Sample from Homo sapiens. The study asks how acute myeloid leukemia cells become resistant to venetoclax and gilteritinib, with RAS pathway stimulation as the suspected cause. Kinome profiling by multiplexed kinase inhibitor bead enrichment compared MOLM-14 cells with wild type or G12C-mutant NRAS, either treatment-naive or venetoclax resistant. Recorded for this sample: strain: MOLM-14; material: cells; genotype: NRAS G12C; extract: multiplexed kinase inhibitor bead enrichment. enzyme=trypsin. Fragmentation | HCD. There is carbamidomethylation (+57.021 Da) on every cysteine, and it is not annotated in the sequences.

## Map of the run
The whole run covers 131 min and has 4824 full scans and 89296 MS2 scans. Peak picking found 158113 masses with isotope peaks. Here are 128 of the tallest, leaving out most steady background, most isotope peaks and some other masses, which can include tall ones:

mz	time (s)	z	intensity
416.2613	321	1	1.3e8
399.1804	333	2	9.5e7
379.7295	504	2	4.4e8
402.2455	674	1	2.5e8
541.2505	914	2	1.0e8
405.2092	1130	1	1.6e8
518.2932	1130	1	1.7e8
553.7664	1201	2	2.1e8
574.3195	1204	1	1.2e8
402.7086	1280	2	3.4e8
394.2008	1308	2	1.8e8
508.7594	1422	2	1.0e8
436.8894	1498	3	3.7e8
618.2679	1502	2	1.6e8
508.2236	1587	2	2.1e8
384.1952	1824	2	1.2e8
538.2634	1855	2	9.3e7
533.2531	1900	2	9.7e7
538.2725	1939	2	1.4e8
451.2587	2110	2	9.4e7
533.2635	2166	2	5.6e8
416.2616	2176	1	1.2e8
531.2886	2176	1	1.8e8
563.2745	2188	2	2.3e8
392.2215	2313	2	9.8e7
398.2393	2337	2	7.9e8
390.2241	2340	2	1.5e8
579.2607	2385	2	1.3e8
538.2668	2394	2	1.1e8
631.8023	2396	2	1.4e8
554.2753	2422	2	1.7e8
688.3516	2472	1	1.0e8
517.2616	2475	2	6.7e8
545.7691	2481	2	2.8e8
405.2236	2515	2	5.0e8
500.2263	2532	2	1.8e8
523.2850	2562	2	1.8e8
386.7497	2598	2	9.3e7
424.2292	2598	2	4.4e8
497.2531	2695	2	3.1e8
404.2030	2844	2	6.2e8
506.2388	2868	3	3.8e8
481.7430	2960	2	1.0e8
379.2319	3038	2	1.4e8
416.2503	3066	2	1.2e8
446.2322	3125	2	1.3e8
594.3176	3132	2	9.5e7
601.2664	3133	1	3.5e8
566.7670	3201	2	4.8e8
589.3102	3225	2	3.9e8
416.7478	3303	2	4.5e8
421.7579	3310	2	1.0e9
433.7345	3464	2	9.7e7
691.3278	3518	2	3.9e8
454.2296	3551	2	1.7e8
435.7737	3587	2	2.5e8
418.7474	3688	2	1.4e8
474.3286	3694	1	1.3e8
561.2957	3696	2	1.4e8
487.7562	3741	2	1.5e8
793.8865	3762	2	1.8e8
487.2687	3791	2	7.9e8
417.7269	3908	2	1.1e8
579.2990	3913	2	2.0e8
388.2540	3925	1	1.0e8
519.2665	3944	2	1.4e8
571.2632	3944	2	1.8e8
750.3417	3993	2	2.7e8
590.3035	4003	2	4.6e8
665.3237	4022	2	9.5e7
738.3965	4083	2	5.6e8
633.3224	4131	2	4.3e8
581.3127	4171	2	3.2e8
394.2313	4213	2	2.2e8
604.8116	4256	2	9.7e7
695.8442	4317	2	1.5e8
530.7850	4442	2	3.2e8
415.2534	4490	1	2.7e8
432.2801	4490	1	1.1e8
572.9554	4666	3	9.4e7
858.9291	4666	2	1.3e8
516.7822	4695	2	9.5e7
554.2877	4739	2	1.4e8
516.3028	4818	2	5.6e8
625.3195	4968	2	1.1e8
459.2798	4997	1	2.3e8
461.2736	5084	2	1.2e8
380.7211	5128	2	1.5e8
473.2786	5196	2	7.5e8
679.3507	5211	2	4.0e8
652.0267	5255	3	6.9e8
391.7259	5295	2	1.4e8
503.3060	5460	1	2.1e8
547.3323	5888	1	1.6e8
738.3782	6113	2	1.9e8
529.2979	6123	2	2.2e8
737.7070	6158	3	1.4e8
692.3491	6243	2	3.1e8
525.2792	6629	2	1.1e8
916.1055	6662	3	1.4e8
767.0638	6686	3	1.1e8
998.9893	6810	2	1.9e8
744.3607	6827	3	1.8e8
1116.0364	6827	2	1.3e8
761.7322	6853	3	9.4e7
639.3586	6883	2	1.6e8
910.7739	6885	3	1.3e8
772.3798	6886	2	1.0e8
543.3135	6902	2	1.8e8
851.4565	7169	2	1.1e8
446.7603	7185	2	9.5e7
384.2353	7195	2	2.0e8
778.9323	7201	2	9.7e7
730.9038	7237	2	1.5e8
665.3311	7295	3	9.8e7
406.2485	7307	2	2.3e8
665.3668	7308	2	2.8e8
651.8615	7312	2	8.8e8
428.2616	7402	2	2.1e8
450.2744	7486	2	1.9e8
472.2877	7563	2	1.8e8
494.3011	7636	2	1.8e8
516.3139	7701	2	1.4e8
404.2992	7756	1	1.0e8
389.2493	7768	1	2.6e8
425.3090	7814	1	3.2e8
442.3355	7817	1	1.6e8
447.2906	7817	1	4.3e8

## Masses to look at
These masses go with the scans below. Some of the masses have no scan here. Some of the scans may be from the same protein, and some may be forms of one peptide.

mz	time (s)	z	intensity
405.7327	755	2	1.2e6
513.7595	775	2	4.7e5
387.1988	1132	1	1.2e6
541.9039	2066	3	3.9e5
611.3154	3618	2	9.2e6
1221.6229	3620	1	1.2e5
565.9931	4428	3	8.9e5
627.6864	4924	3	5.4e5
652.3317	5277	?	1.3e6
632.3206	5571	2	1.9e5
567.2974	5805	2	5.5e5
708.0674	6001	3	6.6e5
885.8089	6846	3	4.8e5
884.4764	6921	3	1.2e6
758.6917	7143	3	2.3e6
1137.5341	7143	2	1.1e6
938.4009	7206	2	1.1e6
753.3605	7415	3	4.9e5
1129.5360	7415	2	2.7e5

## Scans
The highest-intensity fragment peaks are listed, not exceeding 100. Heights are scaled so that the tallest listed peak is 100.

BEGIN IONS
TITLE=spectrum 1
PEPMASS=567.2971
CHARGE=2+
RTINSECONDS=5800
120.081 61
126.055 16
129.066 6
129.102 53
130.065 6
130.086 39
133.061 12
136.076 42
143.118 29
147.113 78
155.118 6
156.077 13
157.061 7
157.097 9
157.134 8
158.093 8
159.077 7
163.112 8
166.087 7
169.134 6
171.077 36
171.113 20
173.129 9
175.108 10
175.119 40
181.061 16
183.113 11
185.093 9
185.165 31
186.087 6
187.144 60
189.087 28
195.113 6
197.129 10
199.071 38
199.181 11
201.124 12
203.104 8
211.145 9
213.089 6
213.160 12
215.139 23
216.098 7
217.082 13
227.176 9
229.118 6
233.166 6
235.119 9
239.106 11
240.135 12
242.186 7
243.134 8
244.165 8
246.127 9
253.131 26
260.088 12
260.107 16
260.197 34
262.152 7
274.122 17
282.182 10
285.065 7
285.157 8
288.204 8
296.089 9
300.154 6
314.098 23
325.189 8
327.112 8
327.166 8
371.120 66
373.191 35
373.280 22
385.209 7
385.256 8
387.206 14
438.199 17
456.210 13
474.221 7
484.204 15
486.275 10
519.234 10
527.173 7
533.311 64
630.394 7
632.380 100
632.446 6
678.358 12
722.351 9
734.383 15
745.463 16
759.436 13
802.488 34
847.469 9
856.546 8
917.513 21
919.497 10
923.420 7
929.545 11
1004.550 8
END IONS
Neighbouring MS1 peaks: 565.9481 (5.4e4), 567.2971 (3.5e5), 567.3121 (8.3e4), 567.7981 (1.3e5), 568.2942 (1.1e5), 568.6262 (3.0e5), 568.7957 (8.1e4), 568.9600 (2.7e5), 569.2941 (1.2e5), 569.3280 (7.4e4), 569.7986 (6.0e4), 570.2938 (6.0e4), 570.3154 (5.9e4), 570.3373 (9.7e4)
Rank 1: ESDGLVCLLK
Confidence in the match: 0.99
Identified fragments: y1-H2O 129.102, y1-NH3 130.086, y1 147.113, a2 189.087, b2-H2O 199.071, b2 217.082, y2-H2O 242.186, int SDG 260.088, y2 260.197, b3-H2O 314.098, b4-H2O 371.120, int LVC 373.191, y3 373.280, int DGLV 385.209, int CLL 387.206, b5-H2O 484.204, int LVCL 486.275, y4 533.311, y5 632.380, y6 745.463, y7 802.488, y8 917.513, y9 1004.550

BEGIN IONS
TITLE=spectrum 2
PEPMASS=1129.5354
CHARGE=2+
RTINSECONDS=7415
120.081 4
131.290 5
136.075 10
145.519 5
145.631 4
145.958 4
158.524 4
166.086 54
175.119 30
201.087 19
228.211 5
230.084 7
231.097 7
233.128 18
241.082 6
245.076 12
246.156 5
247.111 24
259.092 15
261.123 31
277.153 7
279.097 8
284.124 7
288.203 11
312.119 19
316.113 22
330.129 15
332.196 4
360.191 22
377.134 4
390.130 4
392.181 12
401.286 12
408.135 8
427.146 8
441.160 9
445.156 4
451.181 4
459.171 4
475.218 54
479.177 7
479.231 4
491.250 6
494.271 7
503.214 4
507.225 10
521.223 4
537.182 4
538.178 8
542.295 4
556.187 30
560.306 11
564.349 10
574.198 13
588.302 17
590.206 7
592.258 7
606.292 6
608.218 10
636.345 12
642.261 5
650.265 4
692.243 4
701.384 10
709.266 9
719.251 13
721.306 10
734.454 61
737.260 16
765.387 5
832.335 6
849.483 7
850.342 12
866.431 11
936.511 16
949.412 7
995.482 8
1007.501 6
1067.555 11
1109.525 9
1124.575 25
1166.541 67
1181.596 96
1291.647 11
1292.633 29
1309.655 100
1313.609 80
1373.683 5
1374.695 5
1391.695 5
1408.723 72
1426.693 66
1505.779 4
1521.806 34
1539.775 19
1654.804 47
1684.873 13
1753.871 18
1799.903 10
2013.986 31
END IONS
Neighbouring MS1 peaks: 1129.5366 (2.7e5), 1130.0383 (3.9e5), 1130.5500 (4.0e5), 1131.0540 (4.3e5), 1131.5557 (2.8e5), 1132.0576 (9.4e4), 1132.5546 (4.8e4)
Rank 1: EEAEDYLVQGGMSDGLYLLR
Confidence in the match: 0.99
Identified fragments: imm. Y 136.075, y1 175.119, int EA 201.087, a2 231.097, b2-H2O 241.082, int ED 245.076, b2 259.092, int YL 277.153, int DY 279.097, y2 288.203, b3-H2O 312.119, int AED 316.113, b3 330.129, int DYL 392.181, y3 401.286, b4-H2O 441.160, int EAED 445.156, b4 459.171, int AEDY 479.177, int DYLV 491.250, int EDYL 521.223, b5-H2O 556.187, y4 564.349, b5 574.198, a6 709.266, b6-H2O 719.251, y6 734.454, b6 737.260, b7-H2O 832.335, y7 849.483, b7 850.342, y8 936.511, b8 949.412, y9 1067.555, y10 1124.575, y11 1181.596, y12-H2O 1291.647, y12-NH3 1292.633, y12 1309.655, y13-NH3 1391.695, y13 1408.723, y14 1521.806, y15 1684.873, y16 1799.903

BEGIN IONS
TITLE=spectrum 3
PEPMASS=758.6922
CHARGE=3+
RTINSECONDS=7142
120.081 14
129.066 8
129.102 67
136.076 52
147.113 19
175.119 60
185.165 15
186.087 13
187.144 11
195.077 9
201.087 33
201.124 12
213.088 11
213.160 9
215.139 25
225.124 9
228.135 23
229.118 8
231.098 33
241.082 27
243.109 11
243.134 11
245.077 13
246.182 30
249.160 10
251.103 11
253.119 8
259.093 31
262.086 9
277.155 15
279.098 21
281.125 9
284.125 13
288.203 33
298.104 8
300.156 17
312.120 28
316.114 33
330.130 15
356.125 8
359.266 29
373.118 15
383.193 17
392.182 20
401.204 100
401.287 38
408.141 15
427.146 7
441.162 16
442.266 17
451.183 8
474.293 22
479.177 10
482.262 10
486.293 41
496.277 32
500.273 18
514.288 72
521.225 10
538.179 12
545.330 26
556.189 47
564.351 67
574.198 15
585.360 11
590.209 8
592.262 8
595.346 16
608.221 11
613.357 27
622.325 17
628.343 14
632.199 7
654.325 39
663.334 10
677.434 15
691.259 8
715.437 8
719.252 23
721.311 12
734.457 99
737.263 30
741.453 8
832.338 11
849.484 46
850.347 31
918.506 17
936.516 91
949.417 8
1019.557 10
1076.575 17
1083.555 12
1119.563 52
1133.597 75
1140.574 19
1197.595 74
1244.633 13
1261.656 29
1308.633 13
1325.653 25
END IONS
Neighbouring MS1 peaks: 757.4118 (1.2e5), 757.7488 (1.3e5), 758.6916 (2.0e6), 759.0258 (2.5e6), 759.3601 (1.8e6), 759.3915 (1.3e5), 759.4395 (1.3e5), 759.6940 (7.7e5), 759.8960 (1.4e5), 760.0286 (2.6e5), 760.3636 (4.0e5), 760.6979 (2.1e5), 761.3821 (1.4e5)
Relative to scan 2, the neutral mass is about 16.00 Da heavier. Recurring here: scan 2's b8, y1, y2, y3, y4, y6, y7 and y8. Shifted by that mass: that scan's y9 to 1083.555, y10 to 1140.574, y11 to 1197.595, y12 to 1325.653.
Rank 1: EEAEDYLVQGGM(+15.99)SDGLYLLR
Confidence in the match: 0.99
Identified fragments: imm. Y 136.076, y1 175.119, int LV-CO 185.165, int QG 186.087, int EA 201.087, int LV 213.160, int VQ 228.135, a2 231.098, b2-H2O 241.082, int QGG 243.109, int ED 245.077, int YL-CO 249.160, int DY-CO 251.103, b2 259.093, int GGM(+15.99) 262.086, int YL 277.155, int DY 279.098, y2 288.203, int AED-H2O 298.104, b3-H2O 312.120, int AED 316.114, b3 330.130, int DYL 392.182, y3 401.287, int EDY 408.141, b4-H2O 441.162, int AEDY 479.177, int EDYL 521.225, b5-H2O 556.189, y4 564.351, b5 574.198, y12-H2O++ 654.325, y12++ 663.334, y5 677.434, b6-H2O 719.252, y6 734.457, b6 737.263, b7-H2O 832.338, y7 849.484, b7 850.347, y8-H2O 918.506, y8 936.516, b8 949.417, y9-CH4SO 1019.557, y10-CH4SO 1076.575, y9 1083.555, y11-CH4SO 1133.597, y10 1140.574, y11 1197.595, y12-CH4SO 1261.656, y12-NH3 1308.633, y12 1325.653

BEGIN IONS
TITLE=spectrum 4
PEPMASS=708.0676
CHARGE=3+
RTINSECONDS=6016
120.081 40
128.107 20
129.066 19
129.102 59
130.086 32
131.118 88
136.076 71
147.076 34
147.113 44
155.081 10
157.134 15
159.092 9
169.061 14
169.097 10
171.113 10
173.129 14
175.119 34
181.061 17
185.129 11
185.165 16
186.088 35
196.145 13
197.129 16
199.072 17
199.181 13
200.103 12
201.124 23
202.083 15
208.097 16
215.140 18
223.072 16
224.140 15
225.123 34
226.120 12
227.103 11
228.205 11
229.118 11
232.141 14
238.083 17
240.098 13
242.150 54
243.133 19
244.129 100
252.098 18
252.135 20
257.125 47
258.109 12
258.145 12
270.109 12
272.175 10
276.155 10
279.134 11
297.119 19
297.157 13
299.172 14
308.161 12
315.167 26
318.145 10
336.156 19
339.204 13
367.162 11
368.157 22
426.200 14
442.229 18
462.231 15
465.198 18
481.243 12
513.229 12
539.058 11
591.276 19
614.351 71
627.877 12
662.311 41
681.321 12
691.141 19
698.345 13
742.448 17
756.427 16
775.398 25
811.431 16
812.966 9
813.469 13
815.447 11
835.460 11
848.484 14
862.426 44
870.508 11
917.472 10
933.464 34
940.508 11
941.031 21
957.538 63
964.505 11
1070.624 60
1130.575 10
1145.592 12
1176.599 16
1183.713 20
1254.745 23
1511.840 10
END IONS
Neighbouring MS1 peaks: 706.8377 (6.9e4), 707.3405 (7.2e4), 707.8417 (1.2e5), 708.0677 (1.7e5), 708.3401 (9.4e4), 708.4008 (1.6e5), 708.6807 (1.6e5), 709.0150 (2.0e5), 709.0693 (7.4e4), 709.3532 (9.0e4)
Rank 1: LQGQALEQAIISQKPQLEK
Confidence in the match: 0.99
Identified fragments: y1-H2O 129.102, y1-NH3 130.086, y1 147.113, b2-H2O 224.140, b2-NH3 225.123, b2 242.150, int GQA 257.125, y2-H2O 258.145, y2 276.155, b3 299.172, int PQL 339.204, int QALE 442.229, b5-NH3 481.243, y5 614.351, y11++ 627.877, y6 742.448, y13++ 756.427, y14++ 812.966, y14++ 13C 813.469, y15++ 848.484, y7 870.508, y8-NH3 940.508, y17++ 941.031, y8 957.538, y9 1070.624, y10 1183.713, y11 1254.745, y13 1511.840

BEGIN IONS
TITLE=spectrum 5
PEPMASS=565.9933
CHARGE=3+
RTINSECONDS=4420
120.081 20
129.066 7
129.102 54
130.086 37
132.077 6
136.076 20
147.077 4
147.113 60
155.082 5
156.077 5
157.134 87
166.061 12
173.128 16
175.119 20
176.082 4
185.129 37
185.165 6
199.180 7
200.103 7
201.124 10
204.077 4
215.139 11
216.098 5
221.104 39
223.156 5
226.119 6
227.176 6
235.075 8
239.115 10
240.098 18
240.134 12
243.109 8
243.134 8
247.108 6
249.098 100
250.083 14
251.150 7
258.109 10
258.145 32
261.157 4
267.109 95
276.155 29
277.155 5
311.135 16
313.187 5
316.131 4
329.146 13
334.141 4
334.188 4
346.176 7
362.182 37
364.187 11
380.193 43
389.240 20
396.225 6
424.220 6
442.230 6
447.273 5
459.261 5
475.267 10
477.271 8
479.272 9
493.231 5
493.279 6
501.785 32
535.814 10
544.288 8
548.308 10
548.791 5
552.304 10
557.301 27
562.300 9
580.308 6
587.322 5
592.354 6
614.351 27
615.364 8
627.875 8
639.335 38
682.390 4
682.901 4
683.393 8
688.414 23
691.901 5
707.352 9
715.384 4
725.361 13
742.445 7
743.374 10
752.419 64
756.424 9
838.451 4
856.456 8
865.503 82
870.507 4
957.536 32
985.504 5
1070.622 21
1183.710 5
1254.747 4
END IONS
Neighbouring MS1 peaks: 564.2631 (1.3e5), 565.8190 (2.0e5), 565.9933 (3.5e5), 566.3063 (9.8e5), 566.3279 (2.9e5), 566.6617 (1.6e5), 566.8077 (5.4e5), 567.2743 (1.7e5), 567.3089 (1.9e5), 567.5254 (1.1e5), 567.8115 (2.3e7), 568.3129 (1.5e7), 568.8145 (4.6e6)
Relative to scan 4, this peptide measures about 426.22 Da lighter. The peaks in common include scan 4's y6, y7, y8, y9, y10, y11, y11++ and y13++.
Rank 1: ALEQAIISQKPQLEK
Confidence in the match: 0.99
Identified fragments: y1-H2O 129.102, y1-NH3 130.086, y1 147.113, a2 157.134, b2 185.129, y2-H2O 258.145, y2 276.155, int EQA-H2O 311.135, int QAI 313.187, int EQA 329.146, y3 389.240, b4-H2O 424.220, b4 442.230, y8++ 479.272, y9++ 535.814, y10++ 592.354, y5 614.351, y11++ 627.875, y12-H2O++ 682.901, y12-NH3++ 683.393, y12++ 691.901, y6 742.445, y13++ 756.424, y7 870.507, y8 957.536, y9 1070.622, y10 1183.710, y11 1254.747

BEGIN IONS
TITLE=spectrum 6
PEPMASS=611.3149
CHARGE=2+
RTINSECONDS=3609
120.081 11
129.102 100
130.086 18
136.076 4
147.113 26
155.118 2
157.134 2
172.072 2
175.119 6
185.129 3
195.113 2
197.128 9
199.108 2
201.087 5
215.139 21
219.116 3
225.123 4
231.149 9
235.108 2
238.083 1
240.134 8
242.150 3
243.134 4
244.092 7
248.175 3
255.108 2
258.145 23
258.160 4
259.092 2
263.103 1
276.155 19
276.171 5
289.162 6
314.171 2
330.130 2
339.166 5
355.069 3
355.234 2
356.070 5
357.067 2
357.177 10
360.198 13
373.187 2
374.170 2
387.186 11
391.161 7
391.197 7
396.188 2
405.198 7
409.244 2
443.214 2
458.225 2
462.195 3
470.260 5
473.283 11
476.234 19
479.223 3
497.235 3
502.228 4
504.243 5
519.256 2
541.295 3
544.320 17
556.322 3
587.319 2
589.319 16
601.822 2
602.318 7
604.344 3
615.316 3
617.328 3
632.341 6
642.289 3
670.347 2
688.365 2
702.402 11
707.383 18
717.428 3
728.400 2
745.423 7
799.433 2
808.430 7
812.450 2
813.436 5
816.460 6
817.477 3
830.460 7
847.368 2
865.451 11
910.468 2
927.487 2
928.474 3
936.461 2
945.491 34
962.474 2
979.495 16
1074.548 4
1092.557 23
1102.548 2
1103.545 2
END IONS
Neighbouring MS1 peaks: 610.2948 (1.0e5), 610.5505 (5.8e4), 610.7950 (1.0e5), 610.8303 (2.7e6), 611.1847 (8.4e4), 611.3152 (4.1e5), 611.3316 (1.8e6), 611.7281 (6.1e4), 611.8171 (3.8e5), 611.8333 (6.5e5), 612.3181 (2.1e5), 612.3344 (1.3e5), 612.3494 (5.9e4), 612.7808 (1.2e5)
Rank 1: ELNGTYAIAGGR
Confidence in the match: 0.99
Identified fragments: imm. Y 136.076, y1 175.119, a2 215.139, b2-H2O 225.123, int IAG 242.150, b2 243.134, y3 289.162, b3-H2O 339.166, b3 357.177, y4 360.198, b4-H2O 396.188, y5 473.283, b5-H2O 497.235, y6 544.320, y7 707.383, y8 808.430, y9 865.451, y10-NH3 962.474, y10 979.495

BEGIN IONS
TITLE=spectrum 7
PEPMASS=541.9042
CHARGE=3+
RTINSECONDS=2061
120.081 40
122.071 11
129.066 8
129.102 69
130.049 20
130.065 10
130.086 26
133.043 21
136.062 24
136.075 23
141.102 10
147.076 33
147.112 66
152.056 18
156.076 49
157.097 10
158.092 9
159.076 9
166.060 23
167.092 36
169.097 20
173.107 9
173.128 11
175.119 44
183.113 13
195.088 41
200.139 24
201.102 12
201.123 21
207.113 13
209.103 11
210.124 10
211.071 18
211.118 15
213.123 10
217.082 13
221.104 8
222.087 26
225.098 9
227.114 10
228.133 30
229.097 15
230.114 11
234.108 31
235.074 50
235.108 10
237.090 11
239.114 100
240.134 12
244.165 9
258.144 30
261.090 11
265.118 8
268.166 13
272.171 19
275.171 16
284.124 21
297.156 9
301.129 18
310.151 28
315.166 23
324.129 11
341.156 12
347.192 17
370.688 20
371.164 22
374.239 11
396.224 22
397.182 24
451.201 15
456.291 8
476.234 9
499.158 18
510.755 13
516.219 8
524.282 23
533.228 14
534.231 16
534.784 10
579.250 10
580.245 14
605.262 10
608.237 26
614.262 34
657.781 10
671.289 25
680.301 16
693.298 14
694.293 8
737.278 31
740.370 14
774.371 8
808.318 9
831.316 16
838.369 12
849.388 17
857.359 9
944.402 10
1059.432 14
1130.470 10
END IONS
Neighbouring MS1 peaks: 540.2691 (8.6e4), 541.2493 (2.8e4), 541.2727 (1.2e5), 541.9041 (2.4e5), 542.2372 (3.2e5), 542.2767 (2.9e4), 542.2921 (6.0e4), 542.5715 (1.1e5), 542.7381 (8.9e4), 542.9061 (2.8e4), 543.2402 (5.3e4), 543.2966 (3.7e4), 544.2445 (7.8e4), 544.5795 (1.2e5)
Rank 1: THASPADLCHYHSQ
Confidence in the match: 0.99
Identified fragments: y1-H2O 129.066, y1-NH3 130.049, imm. C(cam) 133.043, imm. Y 136.075, y1 147.076, a2 211.118, y2-NH3 217.082, b2-H2O 221.104, y2 234.108, b2 239.114, int PAD 284.124, b3 310.151, y3 371.164, b4 397.182, y4-H2O 516.219, y4 534.231, y10-H2O++ 605.262, y10++ 614.262, y11++ 657.781, y5 671.289, b7 680.301, y12++ 693.298, int PADLCH 694.293, y6 831.316, y7 944.402, y8 1059.432, y9 1130.470

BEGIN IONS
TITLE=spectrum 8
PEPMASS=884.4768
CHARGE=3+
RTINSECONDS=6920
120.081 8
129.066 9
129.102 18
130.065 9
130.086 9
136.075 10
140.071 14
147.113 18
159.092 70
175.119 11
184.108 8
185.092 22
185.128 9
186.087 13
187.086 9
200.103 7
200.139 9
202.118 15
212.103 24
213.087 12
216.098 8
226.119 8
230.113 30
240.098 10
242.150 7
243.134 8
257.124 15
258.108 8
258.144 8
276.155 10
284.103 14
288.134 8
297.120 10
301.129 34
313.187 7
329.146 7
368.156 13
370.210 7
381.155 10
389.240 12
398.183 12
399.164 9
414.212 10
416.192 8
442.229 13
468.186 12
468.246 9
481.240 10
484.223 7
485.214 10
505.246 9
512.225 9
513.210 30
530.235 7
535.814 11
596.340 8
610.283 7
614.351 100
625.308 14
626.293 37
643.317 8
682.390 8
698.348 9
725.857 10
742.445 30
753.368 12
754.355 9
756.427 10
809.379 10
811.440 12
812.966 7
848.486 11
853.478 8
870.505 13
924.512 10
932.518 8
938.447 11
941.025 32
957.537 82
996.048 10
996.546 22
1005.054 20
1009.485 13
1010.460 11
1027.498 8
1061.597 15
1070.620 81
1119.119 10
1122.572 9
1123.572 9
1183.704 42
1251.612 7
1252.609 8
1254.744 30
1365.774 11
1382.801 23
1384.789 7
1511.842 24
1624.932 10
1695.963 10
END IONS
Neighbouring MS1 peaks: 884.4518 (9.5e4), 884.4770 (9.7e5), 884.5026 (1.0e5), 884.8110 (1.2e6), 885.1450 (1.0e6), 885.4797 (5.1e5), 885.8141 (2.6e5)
Relative to scan 4, the neutral mass is about 529.23 Da heavier. The peaks in common include scan 4's y9, y10, y11, y13, y13++, y14++, y15++ and y17++.
Rank 1: QTWNLQGQALEQAIISQKPQLEK
Confidence in the match: 0.99
Identified fragments: y1-H2O 129.102, y1-NH3 130.086, y1 147.113, imm. W 159.092, int AL 185.128, int QG 186.087, int QA 200.103, a2 202.118, b2-H2O 212.103, b2-NH3 213.087, int SQ 216.098, int PQ 226.119, b2 230.113, int EQ-H2O 240.098, int LQ 242.150, int LE 243.134, int GQA 257.124, int EQ 258.108, y2-H2O 258.144, y2 276.155, int TW 288.134, int WN 301.129, int QAL 313.187, int EQA 329.146, int GQAL 370.210, y3 389.240, b3-H2O 398.183, b3-NH3 399.164, int WNL 414.212, b3 416.192, int QALE 442.229, int PQLE 468.246, b4-H2O 512.225, b4-NH3 513.210, b4 530.235, y9++ 535.814, y5-H2O 596.340, y5 614.351, b5-H2O 625.308, b5-NH3 626.293, b5 643.317, y6 742.445, b6-H2O 753.368, b6-NH3 754.355, y13++ 756.427, y14++ 812.966, y15++ 848.486, y7-NH3 853.478, y7 870.505, y17-NH3++ 932.518, b8-H2O 938.447, y17++ 941.025, y8 957.537, y18-H2O++ 996.048, y18-NH3++ 996.546, y18++ 1005.054, b9-H2O 1009.485, b9-NH3 1010.460, b9 1027.498, y19++ 1061.597, y9 1070.620, b10-H2O 1122.572, b10-H2O 13C 1123.572, y10 1183.704, b11-H2O 1251.612, b11-H2O 13C 1252.609, y11 1254.744, y12-NH3 1365.774, y12 1382.801, y13 1511.842, y14 1624.932, y15 1695.963

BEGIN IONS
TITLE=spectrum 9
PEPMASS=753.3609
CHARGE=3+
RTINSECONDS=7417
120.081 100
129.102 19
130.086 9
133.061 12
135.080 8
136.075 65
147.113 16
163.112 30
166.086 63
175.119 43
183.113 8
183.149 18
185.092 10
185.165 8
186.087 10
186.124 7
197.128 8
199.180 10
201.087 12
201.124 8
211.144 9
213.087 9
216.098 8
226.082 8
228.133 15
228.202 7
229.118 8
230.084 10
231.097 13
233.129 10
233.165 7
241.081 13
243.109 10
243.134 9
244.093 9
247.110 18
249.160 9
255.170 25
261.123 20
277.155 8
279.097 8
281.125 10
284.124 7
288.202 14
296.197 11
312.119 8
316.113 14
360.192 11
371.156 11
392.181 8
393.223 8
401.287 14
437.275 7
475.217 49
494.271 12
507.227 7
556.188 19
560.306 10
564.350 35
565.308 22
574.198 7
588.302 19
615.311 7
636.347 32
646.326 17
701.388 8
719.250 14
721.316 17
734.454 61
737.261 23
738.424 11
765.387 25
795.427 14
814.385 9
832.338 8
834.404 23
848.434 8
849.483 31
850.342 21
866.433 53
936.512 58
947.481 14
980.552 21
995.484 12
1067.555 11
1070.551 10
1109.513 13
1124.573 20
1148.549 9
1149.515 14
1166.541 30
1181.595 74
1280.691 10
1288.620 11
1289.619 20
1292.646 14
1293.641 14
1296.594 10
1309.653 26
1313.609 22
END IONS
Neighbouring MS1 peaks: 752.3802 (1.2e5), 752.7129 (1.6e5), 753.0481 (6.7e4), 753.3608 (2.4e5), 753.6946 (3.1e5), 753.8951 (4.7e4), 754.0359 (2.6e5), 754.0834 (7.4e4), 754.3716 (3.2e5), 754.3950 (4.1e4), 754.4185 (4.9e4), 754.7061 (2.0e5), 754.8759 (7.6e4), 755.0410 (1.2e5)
The same neutral mass as scan 2, at another charge and at about the same time. The peaks in common include that scan's y4, y6, y7, y8, y9, y10, y11 and y12.
Rank 1: EEAEDYLVQGGMSDGLYLLR
Confidence in the match: 0.99
Identified fragments: imm. Y 136.075, y1 175.119, a2 231.097, b2-H2O 241.081, int QGG 243.109, y2 288.202, b3-H2O 312.119, int AED 316.113, int DYL 392.181, y3 401.287, b5-H2O 556.188, y4 564.350, b5 574.198, y12-H2O++ 646.326, b6-H2O 719.250, y6 734.454, b6 737.261, b7-H2O 832.338, y7 849.483, b7 850.342, y8 936.512, y9 1067.555, y10 1124.573, y11 1181.595, y12 1309.653
Apparently also in the isolation window: VM(+15.99)PYVDILFGNETEAATFAR [z=3] - b2 247.110, y3 393.223, y4 494.271, b4 507.227, y5 565.308, y6 636.347, b6 721.316, y7 765.387, b7 834.404, y8 866.433, y10 1109.513, y11 1166.541, y12 1313.609

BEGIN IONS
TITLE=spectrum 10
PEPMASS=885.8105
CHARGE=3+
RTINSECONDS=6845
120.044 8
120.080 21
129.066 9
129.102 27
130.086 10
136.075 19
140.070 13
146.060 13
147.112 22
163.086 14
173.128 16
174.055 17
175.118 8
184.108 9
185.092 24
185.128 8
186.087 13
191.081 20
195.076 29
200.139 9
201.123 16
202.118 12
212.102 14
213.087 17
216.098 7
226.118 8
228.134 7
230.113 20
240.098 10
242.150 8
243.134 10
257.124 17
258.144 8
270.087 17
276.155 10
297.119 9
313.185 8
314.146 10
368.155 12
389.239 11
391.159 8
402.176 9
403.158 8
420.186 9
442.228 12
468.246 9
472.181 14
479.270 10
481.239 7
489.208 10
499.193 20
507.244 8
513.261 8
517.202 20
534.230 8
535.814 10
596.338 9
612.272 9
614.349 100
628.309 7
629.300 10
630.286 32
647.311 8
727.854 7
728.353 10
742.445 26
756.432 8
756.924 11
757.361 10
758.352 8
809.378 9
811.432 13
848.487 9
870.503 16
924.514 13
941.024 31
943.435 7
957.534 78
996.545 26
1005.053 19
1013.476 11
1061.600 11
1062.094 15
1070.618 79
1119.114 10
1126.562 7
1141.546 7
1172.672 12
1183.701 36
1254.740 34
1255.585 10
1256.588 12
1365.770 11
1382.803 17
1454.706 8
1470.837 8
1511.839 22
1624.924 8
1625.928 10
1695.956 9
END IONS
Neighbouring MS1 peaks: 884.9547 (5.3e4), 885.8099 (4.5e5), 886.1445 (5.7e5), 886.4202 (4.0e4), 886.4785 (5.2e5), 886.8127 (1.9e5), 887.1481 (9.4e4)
Compared with scan 8, the neutral mass is about 4.00 Da heavier. Recurring here: that scan's y12, y13, y14, y15, y15++, y17++, y18++ and y19++. Shifted by that mass: scan 8's b3 to 420.186, b4 to 534.230, b5 to 647.311.
Rank 1: QTW(+3.99)NLQGQALEQAIISQKPQLEK
Confidence in the match: 0.90
Identified fragments: y1-H2O 129.102, y1-NH3 130.086, y1 147.112, int IS-CO 173.128, int AL 185.128, int QG 186.087, int NL-CO 200.139, int IS 201.123, a2 202.118, b2-H2O 212.102, b2-NH3 213.087, int SQ 216.098, int PQ 226.118, int NL 228.134, b2 230.113, int LQ 242.150, int LE 243.134, int GQA 257.124, y2-H2O 258.144, y2 276.155, int QAL 313.185, int QGQ 314.146, y3 389.239, b3-H2O 402.176, b3-NH3 403.158, b3 420.186, int QALE 442.228, int PQLE 468.246, y8++ 479.270, b4-NH3 517.202, b4 534.230, y9++ 535.814, y5-H2O 596.338, y5 614.349, b5-H2O 629.300, b5-NH3 630.286, b5 647.311, y6 742.445, b6-H2O 757.361, b6-NH3 758.352, y15++ 848.487, y7 870.503, y17++ 941.024, y8 957.534, y18-NH3++ 996.545, y18++ 1005.053, b9-H2O 1013.476, y19++ 1061.600, y19++ 13C 1062.094, y9 1070.618, b10-H2O 1126.562, y10 1183.701, y11 1254.740, b11-NH3 1256.588, y12-NH3 1365.770, y12 1382.803, b13-H2O 1454.706, y13 1511.839, y14 1624.924, y14 13C 1625.928, y15 1695.956

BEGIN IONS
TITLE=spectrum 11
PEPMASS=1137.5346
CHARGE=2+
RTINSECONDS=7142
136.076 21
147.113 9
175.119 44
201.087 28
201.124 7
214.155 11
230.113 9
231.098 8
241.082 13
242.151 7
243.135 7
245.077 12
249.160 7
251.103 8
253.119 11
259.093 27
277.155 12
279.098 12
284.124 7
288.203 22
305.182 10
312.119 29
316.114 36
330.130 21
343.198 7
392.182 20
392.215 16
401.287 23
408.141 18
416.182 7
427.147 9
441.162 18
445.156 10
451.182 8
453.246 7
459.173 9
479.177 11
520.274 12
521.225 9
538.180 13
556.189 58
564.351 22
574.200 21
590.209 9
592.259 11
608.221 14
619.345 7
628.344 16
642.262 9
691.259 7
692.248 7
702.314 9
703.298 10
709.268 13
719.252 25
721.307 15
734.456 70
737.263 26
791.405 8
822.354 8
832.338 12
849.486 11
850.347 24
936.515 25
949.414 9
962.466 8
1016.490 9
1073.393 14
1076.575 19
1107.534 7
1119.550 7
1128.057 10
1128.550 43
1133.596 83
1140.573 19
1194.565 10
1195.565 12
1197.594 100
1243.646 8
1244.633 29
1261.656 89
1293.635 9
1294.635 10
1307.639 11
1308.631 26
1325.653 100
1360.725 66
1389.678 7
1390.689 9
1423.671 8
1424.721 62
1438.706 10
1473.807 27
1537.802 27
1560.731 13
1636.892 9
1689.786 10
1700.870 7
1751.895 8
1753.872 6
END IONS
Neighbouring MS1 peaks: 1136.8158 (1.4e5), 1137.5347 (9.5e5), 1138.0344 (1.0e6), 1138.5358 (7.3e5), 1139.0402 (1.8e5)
The same neutral mass as scan 3, at another charge and at about the same time. The peaks in common include that scan's y3, y4, y6, y7, y8, y10, y11 and y12.
Rank 1: EEAEDYLVQGGM(+15.99)SDGLYLLR
Confidence in the match: 0.99
Identified fragments: imm. Y 136.076, y1 175.119, int EA 201.087, a2 231.098, b2-H2O 241.082, int ED 245.077, int YL-CO 249.160, int DY-CO 251.103, b2 259.093, int YL 277.155, int DY 279.098, y2 288.203, b3-H2O 312.119, int AED 316.114, b3 330.130, int DYL 392.182, y3 401.287, int EDY 408.141, b4-H2O 441.162, int EAED 445.156, b4 459.173, int AEDY 479.177, int EDYL 521.225, b5-H2O 556.189, y4 564.351, b5 574.200, a6 709.268, b6-H2O 719.252, y6 734.456, b6 737.263, a7 822.354, b7-H2O 832.338, y7 849.486, b7 850.347, y8 936.515, b8 949.414, y10-CH4SO 1076.575, y11-CH4SO 1133.596, y10 1140.573, y11 1197.594, y12-CH4SO 1261.656, y12-H2O 1307.639, y12-NH3 1308.631, y12 1325.653, y13-CH4SO 1360.725, y13 1424.721, y14-CH4SO 1473.807, y14 1537.802, y15 1700.870, y16-CH4SO 1751.895

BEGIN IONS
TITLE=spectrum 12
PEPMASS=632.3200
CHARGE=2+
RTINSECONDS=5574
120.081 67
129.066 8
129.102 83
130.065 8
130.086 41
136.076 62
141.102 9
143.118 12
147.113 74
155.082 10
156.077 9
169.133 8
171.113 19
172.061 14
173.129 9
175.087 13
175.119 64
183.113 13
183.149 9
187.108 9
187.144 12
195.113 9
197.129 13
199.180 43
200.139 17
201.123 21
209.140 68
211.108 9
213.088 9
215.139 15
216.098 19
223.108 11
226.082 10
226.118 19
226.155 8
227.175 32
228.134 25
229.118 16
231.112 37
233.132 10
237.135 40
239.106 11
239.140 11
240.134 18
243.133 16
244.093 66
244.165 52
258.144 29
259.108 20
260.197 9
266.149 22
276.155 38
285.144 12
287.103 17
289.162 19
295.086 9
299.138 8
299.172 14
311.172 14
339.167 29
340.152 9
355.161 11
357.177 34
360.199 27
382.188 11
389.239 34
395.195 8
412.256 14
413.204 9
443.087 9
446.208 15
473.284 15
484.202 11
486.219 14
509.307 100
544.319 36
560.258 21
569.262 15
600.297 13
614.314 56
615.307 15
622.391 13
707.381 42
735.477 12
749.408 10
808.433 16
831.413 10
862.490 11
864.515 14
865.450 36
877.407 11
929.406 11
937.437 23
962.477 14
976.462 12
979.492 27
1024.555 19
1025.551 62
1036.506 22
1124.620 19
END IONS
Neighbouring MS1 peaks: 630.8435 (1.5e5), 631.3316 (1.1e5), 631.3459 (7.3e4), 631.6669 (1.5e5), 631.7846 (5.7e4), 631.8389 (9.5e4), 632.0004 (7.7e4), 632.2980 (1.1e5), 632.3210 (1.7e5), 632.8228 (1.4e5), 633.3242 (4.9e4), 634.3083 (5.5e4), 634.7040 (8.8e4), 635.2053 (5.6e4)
Relative to scan 6, this peptide measures about 42.01 Da heavier. The peaks in common include that scan's y3, y4, y5, y6, y7, y8, y9 and y10. Shifted by that mass: that scan's b2 to 285.144.
Rank 1: (+42.01)-ELNGTYAIAGGR
Confidence in the match: 0.90
Identified fragments: imm. Y 136.076, b1 172.061, y1 175.119, b2 285.144, y3 289.162, y4 360.199, y5 473.284, y6 544.319, y7 707.381, y8 808.433, y9 865.450, y10-NH3 962.477, y10 979.492

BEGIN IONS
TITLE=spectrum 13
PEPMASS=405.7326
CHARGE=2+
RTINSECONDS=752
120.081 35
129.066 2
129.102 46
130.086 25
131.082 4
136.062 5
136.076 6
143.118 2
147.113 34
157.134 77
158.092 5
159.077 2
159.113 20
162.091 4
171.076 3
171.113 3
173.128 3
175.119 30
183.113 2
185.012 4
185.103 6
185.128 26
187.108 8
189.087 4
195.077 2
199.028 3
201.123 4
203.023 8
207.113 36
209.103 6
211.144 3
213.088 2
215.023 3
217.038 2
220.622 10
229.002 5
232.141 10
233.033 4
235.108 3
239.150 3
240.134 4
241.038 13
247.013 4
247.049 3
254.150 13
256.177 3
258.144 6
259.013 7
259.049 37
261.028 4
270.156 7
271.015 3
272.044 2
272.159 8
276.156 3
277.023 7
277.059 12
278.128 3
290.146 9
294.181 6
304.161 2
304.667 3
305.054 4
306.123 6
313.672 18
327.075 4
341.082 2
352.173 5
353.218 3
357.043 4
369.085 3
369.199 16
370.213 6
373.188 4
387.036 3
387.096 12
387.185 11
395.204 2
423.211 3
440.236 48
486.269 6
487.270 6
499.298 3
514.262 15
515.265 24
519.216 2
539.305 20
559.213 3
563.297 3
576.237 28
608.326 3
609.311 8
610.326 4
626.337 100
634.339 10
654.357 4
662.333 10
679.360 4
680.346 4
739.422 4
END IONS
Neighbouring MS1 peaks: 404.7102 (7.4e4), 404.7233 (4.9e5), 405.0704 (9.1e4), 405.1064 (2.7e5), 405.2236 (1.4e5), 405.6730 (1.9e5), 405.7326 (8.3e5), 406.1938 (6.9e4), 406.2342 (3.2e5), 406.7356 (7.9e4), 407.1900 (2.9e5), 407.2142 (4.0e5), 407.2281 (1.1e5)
Rank 1: ALSVAHGR
Confidence in the match: 0.99
Identified fragments: int VA-CO 143.118, a2 157.134, y1-NH3 158.092, int SV-CO 159.113, int VA 171.113, int LS-CO 173.128, y1 175.119, int LS-H2O 183.113, b2 185.128, int SV 187.108, int LS 201.123, int AH 209.103, y4++ 220.622, y2 232.141, int SVA-H2O 240.134, b3-H2O 254.150, int SVA 258.144, y5++ 270.156, b3 272.159, y6-H2O++ 304.667, y6++ 313.672, y3-NH3 352.173, b4-H2O 353.218, y3 369.199, y7++ 370.213, int SVAH 395.204, y4-NH3 423.211, y4 440.236, y5 539.305, y6-H2O 608.326, y6-NH3 609.311, y6 626.337, y7 739.422

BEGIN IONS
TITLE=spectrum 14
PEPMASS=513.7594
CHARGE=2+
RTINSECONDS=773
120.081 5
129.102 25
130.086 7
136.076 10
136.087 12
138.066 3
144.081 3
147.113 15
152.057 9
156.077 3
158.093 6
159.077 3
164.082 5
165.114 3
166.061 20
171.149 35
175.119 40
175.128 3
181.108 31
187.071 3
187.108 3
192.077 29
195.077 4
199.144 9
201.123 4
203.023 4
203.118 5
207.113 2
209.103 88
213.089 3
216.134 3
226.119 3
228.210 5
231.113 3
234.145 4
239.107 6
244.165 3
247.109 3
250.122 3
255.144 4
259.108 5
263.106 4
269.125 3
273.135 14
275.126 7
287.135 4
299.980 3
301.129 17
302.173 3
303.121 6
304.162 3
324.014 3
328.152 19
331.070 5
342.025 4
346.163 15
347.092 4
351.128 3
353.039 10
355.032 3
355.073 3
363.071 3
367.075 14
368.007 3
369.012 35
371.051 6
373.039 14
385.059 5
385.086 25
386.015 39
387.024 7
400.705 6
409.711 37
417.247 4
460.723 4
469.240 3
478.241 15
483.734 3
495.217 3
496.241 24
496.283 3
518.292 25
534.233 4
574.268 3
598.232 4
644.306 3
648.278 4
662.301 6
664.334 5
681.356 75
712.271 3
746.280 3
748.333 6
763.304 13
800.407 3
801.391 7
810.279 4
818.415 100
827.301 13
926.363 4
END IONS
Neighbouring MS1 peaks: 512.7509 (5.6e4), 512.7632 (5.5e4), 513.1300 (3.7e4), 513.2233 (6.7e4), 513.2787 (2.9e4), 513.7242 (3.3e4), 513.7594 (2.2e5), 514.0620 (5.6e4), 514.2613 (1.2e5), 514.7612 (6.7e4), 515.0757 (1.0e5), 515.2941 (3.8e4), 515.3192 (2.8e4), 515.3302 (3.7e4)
Rank 1: AHHYTIER
Confidence in the match: 0.99
Identified fragments: imm. Y 136.076, y1-NH3 158.093, y1 175.119, a2 181.108, b2 209.103, int HY-CO 273.135, int HH 275.126, y2-NH3 287.135, int HY 301.129, y2 304.162, b3-H2O 328.152, b3 346.163, y6-H2O++ 400.705, y6++ 409.711, y3 417.247, y7-H2O++ 469.240, y7++ 478.241, y4 518.292, y5-NH3 664.334, y5 681.356, y6-H2O 800.407, y6-NH3 801.391, y6 818.415

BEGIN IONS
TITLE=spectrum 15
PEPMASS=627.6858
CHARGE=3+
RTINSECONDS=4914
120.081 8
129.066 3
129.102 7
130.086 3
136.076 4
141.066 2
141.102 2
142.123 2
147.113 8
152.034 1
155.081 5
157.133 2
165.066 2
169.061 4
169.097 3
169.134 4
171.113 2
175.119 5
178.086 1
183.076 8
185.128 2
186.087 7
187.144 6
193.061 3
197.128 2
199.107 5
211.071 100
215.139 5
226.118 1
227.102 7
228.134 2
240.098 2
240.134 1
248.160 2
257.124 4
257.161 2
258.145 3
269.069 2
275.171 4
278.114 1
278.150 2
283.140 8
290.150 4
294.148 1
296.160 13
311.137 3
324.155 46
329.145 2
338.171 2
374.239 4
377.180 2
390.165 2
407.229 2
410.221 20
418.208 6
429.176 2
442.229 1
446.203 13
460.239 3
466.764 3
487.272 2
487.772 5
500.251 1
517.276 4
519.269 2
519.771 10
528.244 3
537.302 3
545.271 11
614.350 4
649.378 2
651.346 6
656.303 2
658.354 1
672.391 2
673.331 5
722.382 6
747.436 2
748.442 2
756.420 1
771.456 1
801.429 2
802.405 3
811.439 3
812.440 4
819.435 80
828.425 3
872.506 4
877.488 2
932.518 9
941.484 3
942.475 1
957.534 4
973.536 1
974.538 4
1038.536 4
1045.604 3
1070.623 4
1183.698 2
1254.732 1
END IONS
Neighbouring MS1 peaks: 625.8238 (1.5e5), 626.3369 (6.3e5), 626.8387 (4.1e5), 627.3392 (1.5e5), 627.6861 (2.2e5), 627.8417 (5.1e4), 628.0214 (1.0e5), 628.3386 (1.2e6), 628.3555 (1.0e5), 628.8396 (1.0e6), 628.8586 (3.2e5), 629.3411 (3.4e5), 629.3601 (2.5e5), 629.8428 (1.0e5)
Relative to scan 5, the neutral mass is about 185.08 Da heavier. The peaks in common include that scan's y1, y5, y8, y9, y10, y11 and y13++.
Rank 1: GQALEQAIISQKPQLEK
Confidence in the match: 0.90
Identified fragments: y1-H2O 129.102, y1-NH3 130.086, y1 147.113, b2-NH3 169.061, b2 186.087, b3-NH3 240.098, b3 257.124, y2-H2O 258.145, y5 614.350, y13++ 756.420, b8 811.439, y8 957.534, y9 1070.623, y10 1183.698, y11 1254.732

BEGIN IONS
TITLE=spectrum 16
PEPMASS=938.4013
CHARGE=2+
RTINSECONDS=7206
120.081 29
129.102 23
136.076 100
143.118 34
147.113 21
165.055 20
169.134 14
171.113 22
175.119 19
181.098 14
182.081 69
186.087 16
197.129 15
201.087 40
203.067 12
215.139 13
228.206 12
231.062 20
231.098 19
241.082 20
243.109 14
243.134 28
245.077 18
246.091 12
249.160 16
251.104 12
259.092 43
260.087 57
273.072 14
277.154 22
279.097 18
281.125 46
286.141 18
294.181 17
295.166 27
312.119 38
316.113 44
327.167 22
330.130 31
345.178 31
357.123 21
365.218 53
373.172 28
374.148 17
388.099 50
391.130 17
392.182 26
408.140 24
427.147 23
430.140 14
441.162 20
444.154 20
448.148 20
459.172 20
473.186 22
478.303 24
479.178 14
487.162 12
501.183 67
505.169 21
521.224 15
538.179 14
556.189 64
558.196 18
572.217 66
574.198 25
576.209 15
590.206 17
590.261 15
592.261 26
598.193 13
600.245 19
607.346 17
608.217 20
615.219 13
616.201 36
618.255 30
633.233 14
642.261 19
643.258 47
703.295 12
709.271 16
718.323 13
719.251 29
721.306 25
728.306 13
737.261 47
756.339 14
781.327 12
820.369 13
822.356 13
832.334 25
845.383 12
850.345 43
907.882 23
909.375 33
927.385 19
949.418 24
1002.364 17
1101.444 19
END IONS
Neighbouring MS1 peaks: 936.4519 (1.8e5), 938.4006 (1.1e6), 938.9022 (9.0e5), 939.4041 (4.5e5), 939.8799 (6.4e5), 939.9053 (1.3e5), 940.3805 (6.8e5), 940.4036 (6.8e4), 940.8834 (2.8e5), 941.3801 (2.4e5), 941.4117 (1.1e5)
Against scan 2, this peptide measures about 382.27 Da lighter. The peaks in common include that scan's b2, b3, b4, b5, b6, b7 and b8. Shifted by that mass: scan 2's y4 to 182.081 (y1 here), y12 to 927.385 (y9 here).
Rank 1: EEAEDYLVQGGMSDGLY
Confidence in the match: 0.99
Identified fragments: imm. Y 136.076, y1 182.081, a2 231.098, b2-H2O 241.082, int QGG 243.109, int GGM 246.091, b2 259.092, int SDG 260.087, y2-H2O 277.154, int DGL 286.141, y2 295.166, b3-H2O 312.119, int AED 316.113, b3 330.130, int SDGL 373.172, int QGGM 374.148, int GMSD 391.130, int DYL 392.182, int EDY 408.140, b4-H2O 441.162, b4 459.172, int AEDY 479.178, int EDYL 521.224, b5-H2O 556.189, b5 574.198, a6 709.271, b6-H2O 719.251, b6 737.261, y8-H2O 781.327, a7 822.356, b7-H2O 832.334, b7 850.345, y9-H2O 909.375, y9 927.385, b8 949.418

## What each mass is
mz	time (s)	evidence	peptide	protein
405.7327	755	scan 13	ALSVAHGR	SYK
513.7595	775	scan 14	AHHYTIER	SYK
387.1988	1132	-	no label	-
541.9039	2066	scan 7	THASPADLCHYHSQ	SYK
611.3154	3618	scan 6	ELNGTYAIAGGR	SYK
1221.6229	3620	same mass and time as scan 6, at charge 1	ELNGTYAIAGGR	SYK
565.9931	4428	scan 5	ALEQAIISQKPQLEK	SYK
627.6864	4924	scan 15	GQALEQAIISQKPQLEK	SYK
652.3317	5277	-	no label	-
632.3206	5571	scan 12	(+42.01)-ELNGTYAIAGGR	SYK
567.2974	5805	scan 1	ESDGLVCLLK	SYK
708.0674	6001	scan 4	LQGQALEQAIISQKPQLEK	SYK
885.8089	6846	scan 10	QTW(+3.99)NLQGQALEQAIISQKPQLEK	SYK
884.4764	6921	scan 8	QTWNLQGQALEQAIISQKPQLEK	SYK
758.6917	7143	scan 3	EEAEDYLVQGGM(+15.99)SDGLYLLR	SYK
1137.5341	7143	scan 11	EEAEDYLVQGGM(+15.99)SDGLYLLR	SYK
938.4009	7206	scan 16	EEAEDYLVQGGMSDGLY	SYK
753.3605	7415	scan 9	EEAEDYLVQGGMSDGLYLLR	SYK
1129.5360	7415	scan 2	EEAEDYLVQGGMSDGLYLLR	SYK

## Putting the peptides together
- Scans 1, 2, 3, 4, 5, 6, 7, 8, 9, 10, 11, 12, 13, 14, 15 and 16: 11 peptides of Tyrosine-protein kinase SYK (SYK, P43405). These scans cover residues 23-42, 52-59, 61-104 and 134-156 of its 635 residues.